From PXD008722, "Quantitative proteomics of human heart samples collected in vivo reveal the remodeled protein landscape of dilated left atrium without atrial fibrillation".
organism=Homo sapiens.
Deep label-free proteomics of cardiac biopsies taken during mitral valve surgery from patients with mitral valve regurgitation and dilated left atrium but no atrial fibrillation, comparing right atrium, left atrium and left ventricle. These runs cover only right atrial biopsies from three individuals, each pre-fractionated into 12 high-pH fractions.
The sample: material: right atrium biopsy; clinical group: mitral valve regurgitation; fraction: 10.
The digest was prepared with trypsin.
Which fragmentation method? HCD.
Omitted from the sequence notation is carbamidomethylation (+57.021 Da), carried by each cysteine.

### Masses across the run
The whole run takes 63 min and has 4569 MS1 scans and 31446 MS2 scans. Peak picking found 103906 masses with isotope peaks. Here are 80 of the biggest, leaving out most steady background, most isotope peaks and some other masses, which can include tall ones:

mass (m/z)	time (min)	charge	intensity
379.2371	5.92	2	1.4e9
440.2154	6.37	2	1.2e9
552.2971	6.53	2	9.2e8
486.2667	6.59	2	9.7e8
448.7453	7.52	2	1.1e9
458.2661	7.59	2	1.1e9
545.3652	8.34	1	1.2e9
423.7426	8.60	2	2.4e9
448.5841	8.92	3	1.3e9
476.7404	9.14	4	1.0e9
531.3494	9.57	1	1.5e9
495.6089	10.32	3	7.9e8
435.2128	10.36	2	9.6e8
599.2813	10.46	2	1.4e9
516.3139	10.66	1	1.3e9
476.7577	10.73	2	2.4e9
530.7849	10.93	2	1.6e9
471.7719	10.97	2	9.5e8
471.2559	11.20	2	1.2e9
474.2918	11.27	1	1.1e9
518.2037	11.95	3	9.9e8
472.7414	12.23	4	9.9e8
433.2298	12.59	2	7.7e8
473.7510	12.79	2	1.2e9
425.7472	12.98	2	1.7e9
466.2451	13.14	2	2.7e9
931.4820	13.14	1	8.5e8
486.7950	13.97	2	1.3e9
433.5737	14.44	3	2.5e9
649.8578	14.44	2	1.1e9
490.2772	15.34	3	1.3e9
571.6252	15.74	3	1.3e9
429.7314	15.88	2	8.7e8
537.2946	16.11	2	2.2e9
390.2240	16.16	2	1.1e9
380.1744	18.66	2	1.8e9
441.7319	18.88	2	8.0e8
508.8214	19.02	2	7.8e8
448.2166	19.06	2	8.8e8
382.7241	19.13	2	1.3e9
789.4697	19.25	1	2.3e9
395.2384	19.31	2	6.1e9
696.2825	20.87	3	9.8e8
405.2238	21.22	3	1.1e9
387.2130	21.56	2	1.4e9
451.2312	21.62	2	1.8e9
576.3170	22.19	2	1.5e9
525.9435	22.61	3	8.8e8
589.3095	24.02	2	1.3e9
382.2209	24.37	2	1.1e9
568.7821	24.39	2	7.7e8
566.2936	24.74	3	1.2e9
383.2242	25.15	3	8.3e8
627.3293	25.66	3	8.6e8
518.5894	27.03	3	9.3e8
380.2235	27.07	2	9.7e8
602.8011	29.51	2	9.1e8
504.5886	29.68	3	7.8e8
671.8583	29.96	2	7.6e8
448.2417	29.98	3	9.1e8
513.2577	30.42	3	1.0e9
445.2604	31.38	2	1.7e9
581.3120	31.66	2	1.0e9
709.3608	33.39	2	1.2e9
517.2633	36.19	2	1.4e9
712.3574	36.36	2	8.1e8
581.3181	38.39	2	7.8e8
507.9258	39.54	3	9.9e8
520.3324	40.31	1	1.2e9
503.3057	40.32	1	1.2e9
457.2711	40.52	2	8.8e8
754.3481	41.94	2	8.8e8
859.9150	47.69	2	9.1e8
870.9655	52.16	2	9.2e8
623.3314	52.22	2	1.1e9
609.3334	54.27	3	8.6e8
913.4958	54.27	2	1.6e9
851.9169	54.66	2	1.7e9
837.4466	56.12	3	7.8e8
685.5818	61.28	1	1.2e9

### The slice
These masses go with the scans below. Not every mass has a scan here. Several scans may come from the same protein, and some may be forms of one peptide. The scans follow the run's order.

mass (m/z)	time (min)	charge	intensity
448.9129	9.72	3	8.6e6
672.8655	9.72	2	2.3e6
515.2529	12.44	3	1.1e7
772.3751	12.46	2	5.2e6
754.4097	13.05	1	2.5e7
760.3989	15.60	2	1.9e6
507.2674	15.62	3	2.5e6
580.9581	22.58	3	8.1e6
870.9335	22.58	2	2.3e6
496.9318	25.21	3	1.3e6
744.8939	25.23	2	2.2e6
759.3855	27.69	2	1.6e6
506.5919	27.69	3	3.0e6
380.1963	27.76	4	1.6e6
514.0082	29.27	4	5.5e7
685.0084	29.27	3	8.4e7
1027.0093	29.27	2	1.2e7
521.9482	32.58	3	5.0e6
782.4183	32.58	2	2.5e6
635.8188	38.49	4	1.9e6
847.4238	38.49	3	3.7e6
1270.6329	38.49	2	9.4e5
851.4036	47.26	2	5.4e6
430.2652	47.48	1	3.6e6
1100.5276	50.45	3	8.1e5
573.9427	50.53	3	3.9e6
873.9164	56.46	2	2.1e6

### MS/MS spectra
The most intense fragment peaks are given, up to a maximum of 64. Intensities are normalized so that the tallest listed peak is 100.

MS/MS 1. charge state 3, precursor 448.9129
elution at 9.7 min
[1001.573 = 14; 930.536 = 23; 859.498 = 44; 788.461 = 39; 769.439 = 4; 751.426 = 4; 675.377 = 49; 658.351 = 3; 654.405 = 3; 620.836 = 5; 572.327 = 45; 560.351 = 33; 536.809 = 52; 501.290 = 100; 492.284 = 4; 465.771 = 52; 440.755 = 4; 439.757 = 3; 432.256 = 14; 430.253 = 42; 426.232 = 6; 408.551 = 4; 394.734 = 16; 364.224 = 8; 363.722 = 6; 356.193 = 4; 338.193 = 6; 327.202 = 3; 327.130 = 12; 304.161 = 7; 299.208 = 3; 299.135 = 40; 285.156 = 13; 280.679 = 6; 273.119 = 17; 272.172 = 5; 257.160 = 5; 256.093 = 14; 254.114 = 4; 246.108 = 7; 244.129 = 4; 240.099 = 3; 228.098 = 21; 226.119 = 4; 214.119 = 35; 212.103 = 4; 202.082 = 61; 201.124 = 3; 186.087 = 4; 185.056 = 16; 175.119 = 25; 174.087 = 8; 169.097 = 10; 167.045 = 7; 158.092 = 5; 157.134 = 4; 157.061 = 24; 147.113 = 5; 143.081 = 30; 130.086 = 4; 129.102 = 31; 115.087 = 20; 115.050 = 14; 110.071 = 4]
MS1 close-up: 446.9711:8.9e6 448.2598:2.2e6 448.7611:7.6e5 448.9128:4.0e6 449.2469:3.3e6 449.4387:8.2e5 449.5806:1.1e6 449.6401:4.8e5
Interpreted peaks: y9^2 at 501.290, b2 at 202.082, y10^2 at 536.809, y8^2 at 465.771, y5 at 675.377, y11^2 at 572.327, y7 at 859.498, y7^2 at 430.253, y6 at 788.461, int AAA at 214.119, y4 at 560.351, int AA at 143.081, y1 at 175.119, y8 at 930.536, int AA-CO at 115.087, b3 at 273.119, b2-NH3 at 185.056, y6^2 at 394.734, y3 at 432.256, b3-NH3 at 256.093, y9 at 1001.573, int AAAA at 285.156, b4-NH3 at 327.130, a2 at 174.087, y2 at 304.161, y5^2 at 338.193, y4^2 at 280.679, y1-NH3 at 158.092, y12-NH3^2 at 620.836, y9-H2O^2 at 492.284, int NA at 186.087, int DK at 244.129, int AAAL at 327.202, y5-NH3 at 658.351
Call: SNAAAAALDKKQ(+0.98)R
Est. probability: 99%
Runners-up: none found
Protein: Myosin-6 (MYH6, P13533) (or a close relative)

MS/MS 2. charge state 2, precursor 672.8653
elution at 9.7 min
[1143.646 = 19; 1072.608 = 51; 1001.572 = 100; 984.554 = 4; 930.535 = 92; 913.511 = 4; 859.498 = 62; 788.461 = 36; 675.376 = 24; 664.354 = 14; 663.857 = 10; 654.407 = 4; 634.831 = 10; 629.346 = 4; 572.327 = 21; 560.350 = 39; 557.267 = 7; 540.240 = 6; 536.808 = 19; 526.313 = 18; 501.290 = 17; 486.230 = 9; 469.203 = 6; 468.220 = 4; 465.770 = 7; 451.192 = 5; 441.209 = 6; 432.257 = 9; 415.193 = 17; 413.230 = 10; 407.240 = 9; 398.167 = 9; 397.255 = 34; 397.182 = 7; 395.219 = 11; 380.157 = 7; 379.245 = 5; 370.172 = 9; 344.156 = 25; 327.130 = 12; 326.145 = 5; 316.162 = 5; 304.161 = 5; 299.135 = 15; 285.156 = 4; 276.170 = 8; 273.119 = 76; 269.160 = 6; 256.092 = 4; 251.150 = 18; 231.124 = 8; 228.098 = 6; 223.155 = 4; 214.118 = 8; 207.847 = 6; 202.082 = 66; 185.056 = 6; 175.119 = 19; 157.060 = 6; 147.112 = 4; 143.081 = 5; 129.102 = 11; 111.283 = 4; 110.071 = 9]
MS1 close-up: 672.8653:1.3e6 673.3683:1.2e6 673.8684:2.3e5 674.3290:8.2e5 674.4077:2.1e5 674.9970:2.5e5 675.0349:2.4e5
The same neutral mass as scan 1, at another charge and at about the same time. Recurring here: scan 1's y6, y7, y8, y8^2, y9, y9^2, y10^2 and y11^2.
Interpreted peaks: y9 at 1001.572, y8 at 930.535, b3 at 273.119, b2 at 202.082, y7 at 859.498, y10 at 1072.608, y4 at 560.350, y6 at 788.461, b4 at 344.156, y5 at 675.376, y11^2 at 572.327, y10^2 at 536.808, y11 at 1143.646, y1 at 175.119, y9^2 at 501.290, b5 at 415.193, parent-NH3^2 at 664.354, b4-NH3 at 327.130, parent-H2O^2 at 663.857, b6 at 486.230, b5-NH3 at 398.167, y3 at 432.257, int AAA at 214.118, b5-H2O at 397.182, y8^2 at 465.770, b7 at 557.267, b2-NH3 at 185.056, b6-NH3 at 469.203, b7-NH3 at 540.240, y2 at 304.161, int AA at 143.081, b4-H2O at 326.145, a4 at 316.162, b3-NH3 at 256.092, y12^2 at 629.346, int AAAA at 285.156, y9-NH3 at 984.554, y8-NH3 at 913.511, b6-H2O at 468.220
Call: SNAAAAALDKKQ(+0.98)R
Est. probability: 90%
Runners-up: none found
Protein: Myosin-6 (MYH6, P13533) (or a close relative)

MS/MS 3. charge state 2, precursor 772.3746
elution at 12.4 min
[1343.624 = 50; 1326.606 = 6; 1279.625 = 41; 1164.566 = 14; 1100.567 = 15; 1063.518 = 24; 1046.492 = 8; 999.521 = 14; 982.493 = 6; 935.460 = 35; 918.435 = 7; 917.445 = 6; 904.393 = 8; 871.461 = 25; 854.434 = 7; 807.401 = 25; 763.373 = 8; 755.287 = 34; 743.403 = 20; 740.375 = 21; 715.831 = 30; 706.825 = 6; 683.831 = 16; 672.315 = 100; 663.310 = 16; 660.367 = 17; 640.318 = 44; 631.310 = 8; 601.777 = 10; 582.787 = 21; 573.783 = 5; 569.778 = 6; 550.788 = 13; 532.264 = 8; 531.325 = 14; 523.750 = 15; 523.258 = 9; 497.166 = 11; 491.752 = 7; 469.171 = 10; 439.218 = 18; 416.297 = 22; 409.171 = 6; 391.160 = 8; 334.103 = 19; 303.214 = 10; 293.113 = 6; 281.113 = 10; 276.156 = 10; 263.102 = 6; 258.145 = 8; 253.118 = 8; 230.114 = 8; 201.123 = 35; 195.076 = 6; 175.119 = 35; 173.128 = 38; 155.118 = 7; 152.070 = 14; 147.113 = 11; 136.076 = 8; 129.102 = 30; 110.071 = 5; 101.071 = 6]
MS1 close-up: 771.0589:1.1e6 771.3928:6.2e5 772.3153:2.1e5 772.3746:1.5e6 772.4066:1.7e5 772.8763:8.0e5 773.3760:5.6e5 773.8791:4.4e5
Interpreted peaks: y10^2 at 672.315, y10 at 1343.624, a2 at 173.128, b2 at 201.123, y1 at 175.119, y11^2 at 715.831, y3 at 416.297, y5 at 660.367, y10-H2O^2 at 663.310, y4 at 531.325, y2 at 303.214, parent-H2O^2 at 763.373, imm Y at 136.076, imm Q at 101.071, y11-H2O^2 at 706.825, y10-NH3 at 1326.606
Call: LSYTQQM(+31.99)EDLKR
Est. probability: 85%
Runners-up: other [15%]
Protein: Myosin-6 (MYH6, P13533)

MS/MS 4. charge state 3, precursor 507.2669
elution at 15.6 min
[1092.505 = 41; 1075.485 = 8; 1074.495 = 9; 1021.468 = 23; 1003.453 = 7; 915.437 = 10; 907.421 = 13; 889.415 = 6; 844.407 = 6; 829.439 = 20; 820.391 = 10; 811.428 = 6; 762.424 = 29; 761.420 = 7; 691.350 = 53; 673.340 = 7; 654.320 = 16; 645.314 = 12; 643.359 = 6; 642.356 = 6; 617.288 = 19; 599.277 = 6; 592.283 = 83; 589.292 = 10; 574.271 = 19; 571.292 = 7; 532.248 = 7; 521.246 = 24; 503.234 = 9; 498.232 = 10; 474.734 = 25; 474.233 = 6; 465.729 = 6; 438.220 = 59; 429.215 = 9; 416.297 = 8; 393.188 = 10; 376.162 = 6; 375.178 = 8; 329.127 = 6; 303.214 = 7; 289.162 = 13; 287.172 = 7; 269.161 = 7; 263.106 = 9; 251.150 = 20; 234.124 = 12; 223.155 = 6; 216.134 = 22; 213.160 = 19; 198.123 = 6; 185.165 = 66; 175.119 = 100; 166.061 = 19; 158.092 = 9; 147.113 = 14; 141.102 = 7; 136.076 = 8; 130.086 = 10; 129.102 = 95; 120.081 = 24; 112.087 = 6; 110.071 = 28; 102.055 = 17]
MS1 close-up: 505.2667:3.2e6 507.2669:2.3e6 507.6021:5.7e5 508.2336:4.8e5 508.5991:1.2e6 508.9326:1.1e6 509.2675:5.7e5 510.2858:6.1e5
Interpreted peaks: y1 at 175.119, y4 at 592.283, a2 at 185.165, y5 at 691.350, y9 at 1092.505, y3 at 521.246, y8 at 1021.468, int SK at 216.134, b8 at 829.439, b2 at 213.160, y4-H2O at 574.271, imm E at 102.055, y11^2 at 654.320, y7 at 907.421, y11-H2O^2 at 645.314, y6 at 820.391, y2 at 393.188, y9-H2O at 1074.495, y3-H2O at 503.234, y1-NH3 at 158.092, y9-NH3 at 1075.485, y2-H2O at 375.178, y8-H2O at 1003.453, b12^2 at 673.340, int SKA at 287.172, int SKA-H2O at 269.161, int SK-H2O at 198.123, b8-H2O at 811.428, imm R-NH3 at 112.087, y7-H2O at 889.415, y2-NH3 at 376.162
Call: VLSKANSEVAQW(+31.99)R
Est. probability: 90%
Runners-up: none found
Protein: Myosin-6 (MYH6, P13533) (or a close relative)

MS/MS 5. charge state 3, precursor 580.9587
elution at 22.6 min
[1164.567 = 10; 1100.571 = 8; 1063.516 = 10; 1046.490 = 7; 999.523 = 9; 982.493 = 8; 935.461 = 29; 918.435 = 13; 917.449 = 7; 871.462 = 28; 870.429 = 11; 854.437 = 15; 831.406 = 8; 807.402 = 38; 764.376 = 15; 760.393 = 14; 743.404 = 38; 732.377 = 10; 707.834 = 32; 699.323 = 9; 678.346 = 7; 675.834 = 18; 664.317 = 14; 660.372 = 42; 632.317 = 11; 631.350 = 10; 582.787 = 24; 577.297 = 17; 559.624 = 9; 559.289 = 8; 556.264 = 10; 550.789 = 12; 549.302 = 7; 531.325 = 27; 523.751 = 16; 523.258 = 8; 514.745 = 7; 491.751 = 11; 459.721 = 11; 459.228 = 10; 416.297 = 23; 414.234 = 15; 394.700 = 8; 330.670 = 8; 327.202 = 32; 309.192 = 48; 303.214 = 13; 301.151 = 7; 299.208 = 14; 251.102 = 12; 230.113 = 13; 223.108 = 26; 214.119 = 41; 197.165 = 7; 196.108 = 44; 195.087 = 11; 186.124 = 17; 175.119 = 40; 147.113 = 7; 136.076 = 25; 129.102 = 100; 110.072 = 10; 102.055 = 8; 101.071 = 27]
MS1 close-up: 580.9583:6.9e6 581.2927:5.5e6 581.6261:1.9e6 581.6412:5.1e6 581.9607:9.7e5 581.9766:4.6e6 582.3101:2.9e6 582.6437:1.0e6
Against scan 3, this peptide measures about 197.12 Da heavier. Recurring here: scan 3's y1, y2, y3, y4 and y5.
Interpreted peaks: b3-H2O at 309.192, b2-H2O at 196.108, y5 at 660.372, b2 at 214.119, y1 at 175.119, y6 at 807.402, y6-CH4SO at 743.404, b3 at 327.202, y11^2 at 707.834, y7 at 935.461, y7-CH4SO at 871.462, imm Q at 101.071, y4 at 531.325, int SY-CO at 223.108, imm Y at 136.076, y9^2 at 582.787, y3 at 416.297, y11-CH4SO^2 at 675.834, a2 at 186.124, b5 at 577.297, y8-NH3^2 at 523.751, b4 at 414.234, y12^2 at 764.376, a3 at 299.208, y10^2 at 664.317, int TQ at 230.113, y2 at 303.214, y7-NH3 at 918.435, y9-CH4SO^2 at 550.789, int SY at 251.102, y10-CH4SO^2 at 632.317, y7-NH3^2 at 459.721, y8 at 1063.516, y9 at 1164.567, y12-CH4SO^2 at 732.377, y11-NH3^2 at 699.323, y8-CH4SO at 999.523, parent-CH4SO^3 at 559.624, y9-CH4SO at 1100.571, y8-H2O^2 at 523.258, imm E at 102.055, b5-H2O at 559.289, b7-H2O^2 at 394.700, b6-H2O^2 at 330.670, b6 at 678.346, a5 at 549.302, y8-NH3 at 1046.490
Call: (+27.99)-GKLSYTQQM(+15.99)EDLKR
Est. probability: 90%
Runners-up: none found
Protein: Myosin-6 (MYH6, P13533)

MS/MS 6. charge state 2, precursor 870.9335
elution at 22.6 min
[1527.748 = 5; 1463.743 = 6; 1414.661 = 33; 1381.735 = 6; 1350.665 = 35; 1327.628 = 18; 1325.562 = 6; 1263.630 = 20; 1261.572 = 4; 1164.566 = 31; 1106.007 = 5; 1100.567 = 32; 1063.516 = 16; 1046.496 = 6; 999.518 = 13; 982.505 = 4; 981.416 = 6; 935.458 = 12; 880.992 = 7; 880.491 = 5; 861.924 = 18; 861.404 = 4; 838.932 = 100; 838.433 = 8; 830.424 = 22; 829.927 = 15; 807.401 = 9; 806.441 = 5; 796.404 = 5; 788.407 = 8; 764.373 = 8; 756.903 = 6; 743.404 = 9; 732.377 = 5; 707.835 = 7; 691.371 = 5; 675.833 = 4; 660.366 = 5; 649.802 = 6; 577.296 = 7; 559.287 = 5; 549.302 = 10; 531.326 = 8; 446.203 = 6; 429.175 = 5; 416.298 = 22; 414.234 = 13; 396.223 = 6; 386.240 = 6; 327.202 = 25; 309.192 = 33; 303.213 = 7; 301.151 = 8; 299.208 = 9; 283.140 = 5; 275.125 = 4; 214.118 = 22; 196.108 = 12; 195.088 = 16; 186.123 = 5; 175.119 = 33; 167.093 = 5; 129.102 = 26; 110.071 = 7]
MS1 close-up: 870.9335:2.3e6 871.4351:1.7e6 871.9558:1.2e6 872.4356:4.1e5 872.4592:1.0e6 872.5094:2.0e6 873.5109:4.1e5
The same neutral mass as scan 5, in a different charge state and at about the same time. The peaks in common include that scan's y4, y5, y6, y7, y8, y9, y11^2 and y12^2.
Interpreted peaks: parent-CH4SO^2 at 838.932, y11-CH4SO at 1350.665, b3-H2O at 309.192, y11 at 1414.661, y1 at 175.119, y9-CH4SO at 1100.567, y9 at 1164.566, b3 at 327.202, b2 at 214.118, y3 at 416.298, y10-CH4SO at 1263.630, y10 at 1327.628, parent-H2O^2 at 861.924, y8 at 1063.516, b4 at 414.234, y8-CH4SO at 999.518, y7 at 935.458, b2-H2O at 196.108, a5 at 549.302, y6-CH4SO at 743.404, a3 at 299.208, y6 at 807.401, y4 at 531.326, y12^2 at 764.373, y11^2 at 707.835, b5 at 577.296, y2 at 303.213, a4 at 386.240, b11 at 1325.562, y12-CH4SO at 1463.743, b4-H2O at 396.223, y8-NH3 at 1046.496, y5 at 660.366, y12-CH4SO^2 at 732.377, y12 at 1527.748, a2 at 186.123, b5-H2O at 559.287, b11-CH4SO at 1261.572, y11-CH4SO^2 at 675.833
Call: (+27.99)-GKLSYTQQM(+15.99)EDLKR
Est. probability: 85%
Runners-up: other [15%]
Protein: Myosin-6 (MYH6, P13533)

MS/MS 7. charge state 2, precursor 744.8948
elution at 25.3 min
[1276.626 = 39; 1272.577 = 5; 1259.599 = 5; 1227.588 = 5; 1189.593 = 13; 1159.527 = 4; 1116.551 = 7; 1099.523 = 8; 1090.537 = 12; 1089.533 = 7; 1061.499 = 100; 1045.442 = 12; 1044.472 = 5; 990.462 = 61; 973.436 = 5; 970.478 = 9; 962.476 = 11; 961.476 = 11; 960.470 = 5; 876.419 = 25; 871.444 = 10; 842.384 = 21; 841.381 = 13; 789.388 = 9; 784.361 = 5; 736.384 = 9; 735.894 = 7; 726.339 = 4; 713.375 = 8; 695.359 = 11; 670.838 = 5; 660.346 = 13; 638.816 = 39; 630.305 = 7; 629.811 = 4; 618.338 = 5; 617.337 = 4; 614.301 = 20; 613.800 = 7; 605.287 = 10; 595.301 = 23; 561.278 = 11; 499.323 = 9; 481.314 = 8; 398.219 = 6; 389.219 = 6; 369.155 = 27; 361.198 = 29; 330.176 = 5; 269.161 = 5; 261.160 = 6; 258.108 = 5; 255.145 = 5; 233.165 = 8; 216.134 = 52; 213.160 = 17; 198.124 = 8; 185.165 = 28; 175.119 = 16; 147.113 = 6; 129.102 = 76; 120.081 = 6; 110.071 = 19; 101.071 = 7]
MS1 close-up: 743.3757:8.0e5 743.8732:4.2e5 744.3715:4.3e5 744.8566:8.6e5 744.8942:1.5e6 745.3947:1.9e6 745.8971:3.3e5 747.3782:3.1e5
Relative to scan 4, this peptide measures about 31.00 Da lighter. Recurring here: scan 4's b2 and y1. Moved by the same mass: scan 4's y4 to 561.278, y5 to 660.346, y6 to 789.388, y7 to 876.419, y8 to 990.462.
Interpreted peaks: y9 at 1061.499, y8 at 990.462, int SK at 216.134, y11^2 at 638.816, y11 at 1276.626, y2 at 361.198, a2 at 185.165, y7 at 876.419, y10^2 at 595.301, b2 at 213.160, y1 at 175.119, y5 at 660.346, y10 at 1189.593, y12^2 at 695.359, y4 at 561.278, parent-NH3^2 at 736.384, b5 at 499.323, y6 at 789.388, int SK-H2O at 198.124, b5-H2O at 481.314, y11-NH3^2 at 630.305, parent-H2O^2 at 735.894, y9-NH3 at 1044.472, y8-NH3 at 973.436, y11-NH3 at 1259.599, y11-H2O^2 at 629.811
Call: VLSKANSEVAQ(+0.98)WR
Est. probability: 98%
Runners-up: none found
Protein: Myosin-6 (MYH6, P13533) (or a close relative)

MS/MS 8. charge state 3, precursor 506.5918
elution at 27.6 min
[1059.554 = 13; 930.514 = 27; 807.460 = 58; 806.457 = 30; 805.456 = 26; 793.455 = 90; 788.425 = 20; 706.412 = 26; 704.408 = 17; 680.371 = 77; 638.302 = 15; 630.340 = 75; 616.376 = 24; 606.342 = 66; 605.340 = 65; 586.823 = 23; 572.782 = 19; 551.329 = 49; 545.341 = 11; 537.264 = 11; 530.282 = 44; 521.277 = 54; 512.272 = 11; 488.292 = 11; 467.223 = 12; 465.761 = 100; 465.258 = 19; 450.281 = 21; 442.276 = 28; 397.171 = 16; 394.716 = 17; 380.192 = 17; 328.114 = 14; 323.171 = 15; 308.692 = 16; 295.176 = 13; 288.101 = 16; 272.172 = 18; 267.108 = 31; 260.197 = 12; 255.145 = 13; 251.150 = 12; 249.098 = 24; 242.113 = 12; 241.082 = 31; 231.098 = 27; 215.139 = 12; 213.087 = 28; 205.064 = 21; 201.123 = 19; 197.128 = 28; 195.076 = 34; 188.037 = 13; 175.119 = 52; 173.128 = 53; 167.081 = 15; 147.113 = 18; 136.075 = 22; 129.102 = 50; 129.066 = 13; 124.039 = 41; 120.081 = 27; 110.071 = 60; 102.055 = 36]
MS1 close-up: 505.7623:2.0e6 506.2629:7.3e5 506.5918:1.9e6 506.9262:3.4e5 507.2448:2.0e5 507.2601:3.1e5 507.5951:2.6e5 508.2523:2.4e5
Interpreted peaks: y7^2 at 465.761, y6 at 793.455, y5 at 680.371, y10^2 at 630.340, imm H at 110.071, y8-H2O^2 at 521.277, int SL-CO at 173.128, y1 at 175.119, y4 at 551.329, y8^2 at 530.282, a1 at 102.055, int EH at 267.108, b2-H2O at 241.082, imm F at 120.081, a2 at 231.098, y7 at 930.514, int EH-H2O at 249.098, y9^2 at 586.823, y3 at 450.281, int SL at 201.123, int LEH at 380.192, b3-H2O at 328.114, y8 at 1059.554, int HL at 251.150, int SLEH at 467.223
Call: EESLEHLETFKR
Est. probability: 99%
Runners-up: none found
Protein: Myosin-6 (MYH6, P13533) (or a close relative)

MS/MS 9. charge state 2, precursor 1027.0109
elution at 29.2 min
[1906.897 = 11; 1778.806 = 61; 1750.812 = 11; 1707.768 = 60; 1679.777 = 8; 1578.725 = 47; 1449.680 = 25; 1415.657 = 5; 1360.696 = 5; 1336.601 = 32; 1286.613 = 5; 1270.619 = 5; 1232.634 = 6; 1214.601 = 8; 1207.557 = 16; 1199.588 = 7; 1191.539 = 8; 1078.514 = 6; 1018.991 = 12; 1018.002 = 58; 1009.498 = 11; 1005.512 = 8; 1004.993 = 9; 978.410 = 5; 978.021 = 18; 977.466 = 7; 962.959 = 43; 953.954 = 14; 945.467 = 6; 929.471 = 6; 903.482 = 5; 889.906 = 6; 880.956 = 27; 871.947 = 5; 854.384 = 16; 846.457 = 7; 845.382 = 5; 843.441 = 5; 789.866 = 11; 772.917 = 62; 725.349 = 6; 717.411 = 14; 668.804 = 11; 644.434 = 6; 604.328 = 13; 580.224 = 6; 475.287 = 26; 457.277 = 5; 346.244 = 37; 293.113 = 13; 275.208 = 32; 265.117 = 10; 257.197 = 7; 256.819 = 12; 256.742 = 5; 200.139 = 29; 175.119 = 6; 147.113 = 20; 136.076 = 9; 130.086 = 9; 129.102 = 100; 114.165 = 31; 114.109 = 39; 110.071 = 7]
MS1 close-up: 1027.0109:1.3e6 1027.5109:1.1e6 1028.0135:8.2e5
Interpreted peaks: y1-H2O at 129.102, y13^2 at 772.917, b15 at 1778.806, b14 at 1707.768, parent-H2O^2 at 1018.002, b13 at 1578.725, y3 at 346.244, y2 at 275.208, b11 at 1336.601, int AK at 200.139, y15^2 at 880.956, y4 at 475.287, b12 at 1449.680, y1 at 147.113, b14^2 at 854.384, b10 at 1207.557, y6 at 717.411, b16^2 at 953.954, y5 at 604.328, b2 at 293.113, b13^2 at 789.866, b11^2 at 668.804, b16 at 1906.897, a15 at 1750.812, a2 at 265.117, imm Y at 136.076, y1-NH3 at 130.086, a14 at 1679.777, b8 at 977.466, y2-H2O at 257.197, y7 at 846.457, b9 at 1078.514, b12^2 at 725.349, b5 at 580.224, b15^2 at 889.906, y16^2 at 945.467, y4-H2O at 457.277, b14-H2O^2 at 845.382, y11 at 1360.696, y15-H2O^2 at 871.947
Call: YETDAIQRTEELEEAKK
Est. probability: 99%
Runners-up: none found
Protein: Myosin-6 (MYH6, P13533) (or a close relative)

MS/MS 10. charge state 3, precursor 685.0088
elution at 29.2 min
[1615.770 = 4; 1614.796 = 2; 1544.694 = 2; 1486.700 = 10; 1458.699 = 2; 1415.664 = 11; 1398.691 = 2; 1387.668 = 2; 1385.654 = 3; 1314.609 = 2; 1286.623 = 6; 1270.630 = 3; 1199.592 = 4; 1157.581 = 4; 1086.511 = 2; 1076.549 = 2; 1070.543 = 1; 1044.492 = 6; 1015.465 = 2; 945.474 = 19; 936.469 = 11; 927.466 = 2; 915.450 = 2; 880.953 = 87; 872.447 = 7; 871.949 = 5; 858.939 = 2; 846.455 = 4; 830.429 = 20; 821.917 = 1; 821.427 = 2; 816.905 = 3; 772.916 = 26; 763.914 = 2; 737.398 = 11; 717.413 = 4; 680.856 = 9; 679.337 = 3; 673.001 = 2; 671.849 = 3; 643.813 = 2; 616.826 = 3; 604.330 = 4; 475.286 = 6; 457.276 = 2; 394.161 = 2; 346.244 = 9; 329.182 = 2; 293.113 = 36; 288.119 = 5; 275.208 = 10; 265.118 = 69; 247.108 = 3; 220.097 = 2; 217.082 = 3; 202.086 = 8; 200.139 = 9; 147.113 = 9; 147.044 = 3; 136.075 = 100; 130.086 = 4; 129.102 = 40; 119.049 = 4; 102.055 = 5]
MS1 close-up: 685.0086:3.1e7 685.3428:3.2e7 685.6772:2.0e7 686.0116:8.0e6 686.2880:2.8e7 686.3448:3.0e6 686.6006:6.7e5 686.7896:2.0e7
The same neutral mass as scan 9, in a different charge state and at about the same time. Recurring here: scan 9's y3, y4, y5, y6, y7, y13^2, y15^2 and y16^2.
Interpreted peaks: imm Y at 136.075, y15^2 at 880.953, a2 at 265.118, y1-H2O at 129.102, b2 at 293.113, y13^2 at 772.916, y14^2 at 830.429, y16^2 at 945.474, y16-H2O^2 at 936.469, y12^2 at 737.398, y2 at 275.208, y1 at 147.113, int AK at 200.139, y3 at 346.244, y11^2 at 680.856, y15-NH3^2 at 872.447, y4 at 475.286, y15-H2O^2 at 871.949, imm E at 102.055, int TDA at 288.119, y1-NH3 at 130.086, y6 at 717.413, y7 at 846.455, y5 at 604.330, int TD at 217.082, y10^2 at 616.826, parent-NH3^3 at 679.337, y11-H2O^2 at 671.849, b3 at 394.161, y13-H2O^2 at 763.914, y9 at 1076.549, y4-H2O at 457.276, y14-H2O^2 at 821.427, int EAK at 329.182, y14-NH3^2 at 821.917
Call: YETDAIQRTEELEEAKK
Est. probability: 99%
Runners-up: none found
Protein: Myosin-6 (MYH6, P13533) (or a close relative)

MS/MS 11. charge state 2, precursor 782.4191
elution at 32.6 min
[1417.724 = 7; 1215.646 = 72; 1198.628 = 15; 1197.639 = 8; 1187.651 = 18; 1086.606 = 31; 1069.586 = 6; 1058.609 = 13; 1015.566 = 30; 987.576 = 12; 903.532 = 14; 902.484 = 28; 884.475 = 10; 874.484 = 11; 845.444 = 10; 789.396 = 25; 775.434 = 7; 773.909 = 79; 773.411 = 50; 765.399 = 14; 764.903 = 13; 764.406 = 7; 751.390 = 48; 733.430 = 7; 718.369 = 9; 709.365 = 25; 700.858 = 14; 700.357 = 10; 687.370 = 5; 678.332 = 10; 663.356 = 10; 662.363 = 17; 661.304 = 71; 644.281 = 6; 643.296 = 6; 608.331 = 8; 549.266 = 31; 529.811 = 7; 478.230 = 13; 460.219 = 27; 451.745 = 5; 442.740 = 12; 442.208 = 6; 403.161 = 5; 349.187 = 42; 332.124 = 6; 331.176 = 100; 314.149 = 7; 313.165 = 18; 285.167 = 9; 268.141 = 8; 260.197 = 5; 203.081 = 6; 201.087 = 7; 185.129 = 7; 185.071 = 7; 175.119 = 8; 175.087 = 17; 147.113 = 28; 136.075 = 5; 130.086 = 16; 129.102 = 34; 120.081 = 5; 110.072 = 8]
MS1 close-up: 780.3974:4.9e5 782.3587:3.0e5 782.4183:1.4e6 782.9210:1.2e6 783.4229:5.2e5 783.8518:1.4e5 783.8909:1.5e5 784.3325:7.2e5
Interpreted peaks: y2-H2O at 331.176, parent-NH3^2 at 773.909, b10 at 1215.646, b5 at 661.304, parent-H2O^2 at 773.411, y2 at 349.187, y1-H2O at 129.102, y4 at 549.266, b9 at 1086.606, b8 at 1015.566, y1 at 147.113, b7 at 902.484, y3-H2O at 460.219, b6 at 789.396, b11^2 at 709.365, a10 at 1187.651, y1-NH3 at 130.086, b10-NH3 at 1198.628, b11-NH3^2 at 700.858, y7 at 903.532, a9 at 1058.609, y3 at 478.230, b7-H2O^2 at 442.740, a8 at 987.576, a7 at 874.484, b11-H2O^2 at 700.357, b7-H2O at 884.475, b2 at 285.167, b10-H2O at 1197.639, b2-NH3 at 268.141, b10^2 at 608.331, int LA at 185.129, y6 at 775.434, b11 at 1417.724, int AE at 201.087, b9-NH3 at 1069.586, b5-NH3 at 644.281, b5-H2O at 643.296, int EW(+15.99) at 332.124, b7^2 at 451.745, int AEW(+15.99) at 403.161, imm F at 120.081
Call: QRNFDKILAEW(+15.99)K
Est. probability: 90%
Runners-up: none found
Protein: Myosin-6 (MYH6, P13533) (or a close relative)

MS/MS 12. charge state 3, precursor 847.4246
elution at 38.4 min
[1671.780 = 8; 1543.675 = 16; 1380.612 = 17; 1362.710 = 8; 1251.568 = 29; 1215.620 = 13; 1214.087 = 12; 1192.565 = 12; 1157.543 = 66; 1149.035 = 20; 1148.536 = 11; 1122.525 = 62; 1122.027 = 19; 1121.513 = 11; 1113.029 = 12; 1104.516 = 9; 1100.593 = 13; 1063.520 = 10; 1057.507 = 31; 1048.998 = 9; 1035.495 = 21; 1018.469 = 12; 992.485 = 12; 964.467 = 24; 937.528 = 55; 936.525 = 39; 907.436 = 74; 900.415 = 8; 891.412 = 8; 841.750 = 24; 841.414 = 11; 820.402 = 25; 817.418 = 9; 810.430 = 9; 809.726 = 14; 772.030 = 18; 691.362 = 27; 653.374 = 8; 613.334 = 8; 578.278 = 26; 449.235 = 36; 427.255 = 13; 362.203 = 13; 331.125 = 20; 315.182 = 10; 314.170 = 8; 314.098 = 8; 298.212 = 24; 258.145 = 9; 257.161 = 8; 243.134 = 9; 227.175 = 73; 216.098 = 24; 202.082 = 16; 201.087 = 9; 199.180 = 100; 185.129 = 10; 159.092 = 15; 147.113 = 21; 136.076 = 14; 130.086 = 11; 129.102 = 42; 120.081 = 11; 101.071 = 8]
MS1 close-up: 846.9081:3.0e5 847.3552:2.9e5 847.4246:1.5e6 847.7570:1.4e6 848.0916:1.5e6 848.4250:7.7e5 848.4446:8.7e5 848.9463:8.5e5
Interpreted peaks: a2 at 199.180, y8 at 907.436, b2 at 227.175, y19^2 at 1157.543, y10 at 1122.525, y1-H2O at 129.102, y4 at 449.235, y17^2 at 1057.507, y11 at 1251.568, y6 at 691.362, y5 at 578.278, y7 at 820.402, int SQ at 216.098, parent-NH3^3 at 841.750, y16^2 at 964.467, b3 at 298.212, y9 at 1035.495, y1 at 147.113, y19-NH3^2 at 1149.035, y18^2 at 1122.027, y19^3 at 772.030, y12 at 1380.612, y13 at 1543.675, imm W at 159.092, y20^3 at 809.726, imm Y at 136.076, y3 at 362.203, b4 at 427.255, y20^2 at 1214.087, y18-H2O^2 at 1113.029, y9-NH3 at 1018.469, parent-H2O^3 at 841.414, y19-H2O^2 at 1148.536, y1-NH3 at 130.086, int LA at 185.129, int WK at 315.182, int EL at 243.134, int AE at 201.087, b13^2 at 817.418, y10-H2O at 1104.516, y2-NH3 at 258.145, y17-NH3^2 at 1048.998, y2-H2O at 257.161, imm Q at 101.071, int LAE at 314.170, y15-H2O^2 at 891.412, y15^2 at 900.415, b5 at 613.334, y14 at 1671.780
Call: ILAEWKQKYEESQSELESSQK
Est. probability: 99%
Runners-up: none found
Protein: Myosin-6 (MYH6, P13533) (or a close relative)

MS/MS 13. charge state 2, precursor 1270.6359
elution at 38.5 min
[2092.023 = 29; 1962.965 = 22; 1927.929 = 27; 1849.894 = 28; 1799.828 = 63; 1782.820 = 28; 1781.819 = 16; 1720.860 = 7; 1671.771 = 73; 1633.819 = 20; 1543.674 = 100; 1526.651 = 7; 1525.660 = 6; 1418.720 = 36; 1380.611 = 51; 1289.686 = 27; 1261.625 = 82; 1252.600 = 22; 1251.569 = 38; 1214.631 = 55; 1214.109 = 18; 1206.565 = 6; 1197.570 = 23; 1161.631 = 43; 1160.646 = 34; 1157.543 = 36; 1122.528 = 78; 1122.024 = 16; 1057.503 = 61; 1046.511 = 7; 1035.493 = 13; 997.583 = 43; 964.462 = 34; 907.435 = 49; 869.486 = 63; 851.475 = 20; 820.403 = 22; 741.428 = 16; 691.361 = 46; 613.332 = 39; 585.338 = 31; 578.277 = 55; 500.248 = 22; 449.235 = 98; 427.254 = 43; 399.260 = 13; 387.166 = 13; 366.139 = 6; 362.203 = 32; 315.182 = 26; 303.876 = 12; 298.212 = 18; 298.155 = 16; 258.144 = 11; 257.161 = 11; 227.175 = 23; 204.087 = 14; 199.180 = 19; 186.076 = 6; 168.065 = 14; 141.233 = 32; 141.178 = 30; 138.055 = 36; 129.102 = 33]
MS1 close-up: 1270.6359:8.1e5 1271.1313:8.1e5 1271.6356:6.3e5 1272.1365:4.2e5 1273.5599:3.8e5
The same neutral mass as scan 12, at another charge and at about the same time. Shared peaks include that scan's y11, y12, y13, y14, y16^2, y17^2, y18^2 and y19^2.
Interpreted peaks: y13 at 1543.674, y4 at 449.235, parent-H2O^2 at 1261.625, y10 at 1122.528, y14 at 1671.771, y15 at 1799.828, b7 at 869.486, y17^2 at 1057.503, y5 at 578.277, y12 at 1380.611, y8 at 907.435, y6 at 691.361, b4 at 427.254, b8 at 997.583, b5 at 613.332, y11 at 1251.569, b11 at 1418.720, y19^2 at 1157.543, y16^2 at 964.462, b9 at 1160.646, y1-H2O at 129.102, y3 at 362.203, a5 at 585.338, b17 at 2092.023, y15-H2O M+1 at 1782.820, b15 at 1849.894, b10 at 1289.686, y16 at 1927.929, int WK at 315.182, b20^2 at 1197.570, b2 at 227.175, int LAEW at 500.248, b16 at 1962.965, y7 at 820.403, b13 at 1633.819, b7-H2O at 851.475, a2 at 199.180, b3 at 298.212, y15-H2O at 1781.819, b6 at 741.428, y18^2 at 1122.024, y9 at 1035.493, a4 at 399.260, int AEW at 387.166, y2-NH3 at 258.144, y2-H2O at 257.161, b17^2 at 1046.511, b14 at 1720.860, y13-NH3 at 1526.651, y13-H2O at 1525.660
Call: ILAEWKQKYEESQSELESSQK
Est. probability: 99%
Runners-up: none found
Protein: Myosin-6 (MYH6, P13533) (or a close relative)

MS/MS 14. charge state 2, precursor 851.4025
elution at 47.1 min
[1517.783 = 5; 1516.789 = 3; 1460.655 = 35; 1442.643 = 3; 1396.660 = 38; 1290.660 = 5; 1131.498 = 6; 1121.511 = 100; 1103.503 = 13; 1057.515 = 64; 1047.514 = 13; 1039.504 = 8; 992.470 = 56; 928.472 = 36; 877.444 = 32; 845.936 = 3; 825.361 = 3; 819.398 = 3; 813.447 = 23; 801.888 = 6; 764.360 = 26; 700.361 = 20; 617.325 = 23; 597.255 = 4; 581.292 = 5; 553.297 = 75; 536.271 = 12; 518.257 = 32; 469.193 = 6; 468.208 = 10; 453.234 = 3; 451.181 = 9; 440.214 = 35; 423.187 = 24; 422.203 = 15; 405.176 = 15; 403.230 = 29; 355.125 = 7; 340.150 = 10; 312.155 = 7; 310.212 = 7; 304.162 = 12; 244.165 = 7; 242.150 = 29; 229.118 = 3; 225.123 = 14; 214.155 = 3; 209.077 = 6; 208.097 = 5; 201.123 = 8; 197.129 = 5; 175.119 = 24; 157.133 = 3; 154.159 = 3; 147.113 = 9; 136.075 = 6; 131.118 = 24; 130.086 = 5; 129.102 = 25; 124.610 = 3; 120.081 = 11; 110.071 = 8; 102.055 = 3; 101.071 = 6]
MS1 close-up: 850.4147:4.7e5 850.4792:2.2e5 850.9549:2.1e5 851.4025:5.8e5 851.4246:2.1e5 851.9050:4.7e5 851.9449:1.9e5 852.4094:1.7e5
Interpreted peaks: y9 at 1121.511, a5 at 553.297, y9-CH4SO at 1057.515, y8 at 992.470, y12-CH4SO at 1396.660, y8-CH4SO at 928.472, y12 at 1460.655, a4 at 440.214, y7 at 877.444, y4 at 518.257, y3 at 403.230, b2 at 242.150, y6 at 764.360, y1 at 175.119, y7-CH4SO at 813.447, y5 at 617.325, y6-CH4SO at 700.361, b2-NH3 at 225.123, y9-H2O at 1103.503, y2 at 304.162, int N(-17.03)EI at 340.150, b4 at 468.208, b4-NH3 at 451.181, int DL-CO at 201.123, int QN(-17.03)E at 355.125, imm Q at 101.071, int N(-17.03)EIE at 469.193, b5 at 581.292, b7 at 825.361, parent-CH4SO^2 at 819.398, int DL at 229.118, imm E at 102.055, y12-H2O at 1442.643, a2 at 214.155
Call: LQN(-17.03)EIEDLM(+15.99)VDVER
Est. probability: 75%
Runners-up: other [25%]
Protein: Myosin-6 (MYH6, P13533) (or a close relative), if the peptide is right

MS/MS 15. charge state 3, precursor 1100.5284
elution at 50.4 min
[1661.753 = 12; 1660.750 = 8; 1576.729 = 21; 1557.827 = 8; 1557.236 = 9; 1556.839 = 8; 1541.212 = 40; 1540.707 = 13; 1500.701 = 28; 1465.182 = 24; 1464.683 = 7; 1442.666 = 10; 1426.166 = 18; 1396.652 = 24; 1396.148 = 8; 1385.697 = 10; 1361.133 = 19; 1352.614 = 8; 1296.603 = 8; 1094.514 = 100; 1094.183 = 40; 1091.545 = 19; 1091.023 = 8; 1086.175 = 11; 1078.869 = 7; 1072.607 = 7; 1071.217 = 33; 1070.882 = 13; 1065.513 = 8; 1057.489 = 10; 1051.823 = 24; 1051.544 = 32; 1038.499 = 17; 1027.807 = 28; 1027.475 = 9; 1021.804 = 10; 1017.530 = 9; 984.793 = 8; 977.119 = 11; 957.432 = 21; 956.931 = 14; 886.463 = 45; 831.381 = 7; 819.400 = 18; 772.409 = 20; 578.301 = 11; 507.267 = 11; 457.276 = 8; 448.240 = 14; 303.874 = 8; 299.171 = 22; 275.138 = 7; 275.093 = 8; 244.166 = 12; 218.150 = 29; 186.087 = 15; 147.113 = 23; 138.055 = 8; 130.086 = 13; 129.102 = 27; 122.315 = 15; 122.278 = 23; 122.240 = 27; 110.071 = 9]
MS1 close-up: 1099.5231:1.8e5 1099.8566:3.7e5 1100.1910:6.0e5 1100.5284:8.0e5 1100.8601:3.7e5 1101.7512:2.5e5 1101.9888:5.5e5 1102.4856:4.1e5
Interpreted peaks: parent-NH3^3 M+1 at 1094.514, parent-NH3^3 at 1094.183, b26^2 M+1 at 1541.212, y2 at 218.150, y1-H2O at 129.102, y23^2 M+1 at 1396.652, y24^2 M+1 at 1465.182, y1 at 147.113, b3 at 299.171, y15^2 M+1 at 957.432, b23^2 at 1361.133, y13^2 at 819.400, b2 at 186.087, y4 at 448.240, y15^2 at 956.931, y1-NH3 at 130.086, b26^2 at 1540.707, b15 M+1 at 1661.753, b5 at 507.267, b6 at 578.301, b13 at 1385.697, imm H at 110.071, b15 at 1660.750, y23^2 at 1396.148, b22^2 at 1296.603, b23-NH3^2 at 1352.614, y24^2 at 1464.683
Call: NALAHALQSARHDCDLLREQYEEETEAK isolated at M+2
Est. probability: 90%
Runners-up: none found
Protein: Myosin-6 (MYH6, P13533) (or a close relative)

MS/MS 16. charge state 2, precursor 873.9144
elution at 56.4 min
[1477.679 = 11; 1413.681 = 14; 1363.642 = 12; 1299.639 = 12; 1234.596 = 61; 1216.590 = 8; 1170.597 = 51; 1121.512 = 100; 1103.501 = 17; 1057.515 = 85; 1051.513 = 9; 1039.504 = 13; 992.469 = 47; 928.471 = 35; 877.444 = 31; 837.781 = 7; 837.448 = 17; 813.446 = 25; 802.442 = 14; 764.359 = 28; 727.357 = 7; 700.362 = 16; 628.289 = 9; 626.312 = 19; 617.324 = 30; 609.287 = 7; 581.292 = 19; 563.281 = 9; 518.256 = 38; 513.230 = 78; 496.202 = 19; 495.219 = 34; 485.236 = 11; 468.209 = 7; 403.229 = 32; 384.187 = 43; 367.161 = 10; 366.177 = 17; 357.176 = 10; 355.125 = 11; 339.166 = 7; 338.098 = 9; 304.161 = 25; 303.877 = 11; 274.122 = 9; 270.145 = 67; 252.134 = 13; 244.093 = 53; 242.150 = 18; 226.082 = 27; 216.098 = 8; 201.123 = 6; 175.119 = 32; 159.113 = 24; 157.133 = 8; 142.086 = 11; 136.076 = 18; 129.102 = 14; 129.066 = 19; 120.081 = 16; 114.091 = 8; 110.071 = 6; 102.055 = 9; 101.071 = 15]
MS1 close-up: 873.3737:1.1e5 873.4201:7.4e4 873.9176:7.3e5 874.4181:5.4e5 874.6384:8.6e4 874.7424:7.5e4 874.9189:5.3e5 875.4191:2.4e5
Interpreted peaks: y9 at 1121.512, y9-CH4SO at 1057.515, b4 at 513.230, b2 at 270.145, y10 at 1234.596, int NE at 244.093, y10-CH4SO at 1170.597, y8 at 992.469, b3 at 384.187, y4 at 518.256, y8-CH4SO at 928.471, b4-H2O at 495.219, y1 at 175.119, y3 at 403.229, y7 at 877.444, y5 at 617.324, y6 at 764.359, int NE-H2O at 226.082, y2 at 304.161, y7-CH4SO at 813.446, b5 at 626.312, b4-NH3 at 496.202, a2 at 242.150, b3-H2O at 366.177, y9-H2O at 1103.501, y6-CH4SO at 700.362, imm Q at 101.071, y12-CH4SO at 1413.681, b2-H2O at 252.134, y11-CH4SO at 1299.639, y11 at 1363.642, b1 at 142.086, y12 at 1477.679, a4 at 485.236, int NEI at 357.176, b3-NH3 at 367.161, imm E at 102.055, a1 at 114.091, y10-H2O at 1216.590, int NE-CO at 216.098, int NEI-H2O at 339.166, b5-NH3 at 609.287
Call: (+27.99)-LQNEIEDLM(+15.99)VDVER
Est. probability: 80%
Runners-up: other [20%]
Protein: Myosin-6 (MYH6, P13533) (or a close relative), if the peptide is right

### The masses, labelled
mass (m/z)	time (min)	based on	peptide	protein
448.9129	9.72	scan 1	SNAAAAALDKKQ(+0.98)R	MYH6 (or a close relative)
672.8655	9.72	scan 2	SNAAAAALDKKQ(+0.98)R	MYH6 (or a close relative)
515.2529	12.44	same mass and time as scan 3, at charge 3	LSYTQQM(+31.99)EDLKR	MYH6
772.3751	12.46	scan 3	LSYTQQM(+31.99)EDLKR	MYH6
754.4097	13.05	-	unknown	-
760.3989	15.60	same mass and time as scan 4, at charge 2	VLSKANSEVAQW(+31.99)R	MYH6 (or a close relative)
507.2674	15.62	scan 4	VLSKANSEVAQW(+31.99)R	MYH6 (or a close relative)
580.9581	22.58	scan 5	(+27.99)-GKLSYTQQM(+15.99)EDLKR	MYH6
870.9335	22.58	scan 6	(+27.99)-GKLSYTQQM(+15.99)EDLKR	MYH6
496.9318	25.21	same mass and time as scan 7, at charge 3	VLSKANSEVAQ(+0.98)WR	MYH6 (or a close relative)
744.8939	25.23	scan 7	VLSKANSEVAQ(+0.98)WR	MYH6 (or a close relative)
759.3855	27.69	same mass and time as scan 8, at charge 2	EESLEHLETFKR	MYH6 (or a close relative)
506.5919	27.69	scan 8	EESLEHLETFKR	MYH6 (or a close relative)
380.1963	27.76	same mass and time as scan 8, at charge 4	EESLEHLETFKR	MYH6 (or a close relative)
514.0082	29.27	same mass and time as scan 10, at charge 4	YETDAIQRTEELEEAKK	MYH6 (or a close relative)
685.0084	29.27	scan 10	YETDAIQRTEELEEAKK	MYH6 (or a close relative)
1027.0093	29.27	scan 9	YETDAIQRTEELEEAKK	MYH6 (or a close relative)
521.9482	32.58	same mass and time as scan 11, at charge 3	QRNFDKILAEW(+15.99)K	MYH6 (or a close relative)
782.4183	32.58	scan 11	QRNFDKILAEW(+15.99)K	MYH6 (or a close relative)
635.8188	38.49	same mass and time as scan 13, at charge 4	ILAEWKQKYEESQSELESSQK	MYH6 (or a close relative)
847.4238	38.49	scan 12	ILAEWKQKYEESQSELESSQK	MYH6 (or a close relative)
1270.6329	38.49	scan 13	ILAEWKQKYEESQSELESSQK	MYH6 (or a close relative)
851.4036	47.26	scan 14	LQN(-17.03)EIEDLM(+15.99)VDVER (uncertain)	MYH6 (or a close relative), if the peptide is right
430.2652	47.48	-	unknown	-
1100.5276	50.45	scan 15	NALAHALQSARHDCDLLREQYEEETEAK isolated at M+2	MYH6 (or a close relative)
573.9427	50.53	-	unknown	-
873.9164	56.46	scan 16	(+27.99)-LQNEIEDLM(+15.99)VDVER (uncertain)	MYH6 (or a close relative), if the peptide is right

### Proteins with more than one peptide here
- Scans 1, 2, 3, 4, 5, 6, 7, 8, 9, 10, 11, 12, 13 and 15: 9 peptides of Myosin-6 (MYH6, P13533). These scans cover residues 1306-1319, 1329-1356, 1362-1374, 1377-1393, 1437-1474 and 1491-1502 of its 1939 residues. 7 of the peptides could also come from a close relative. Scans 14 and 16 may belong here too.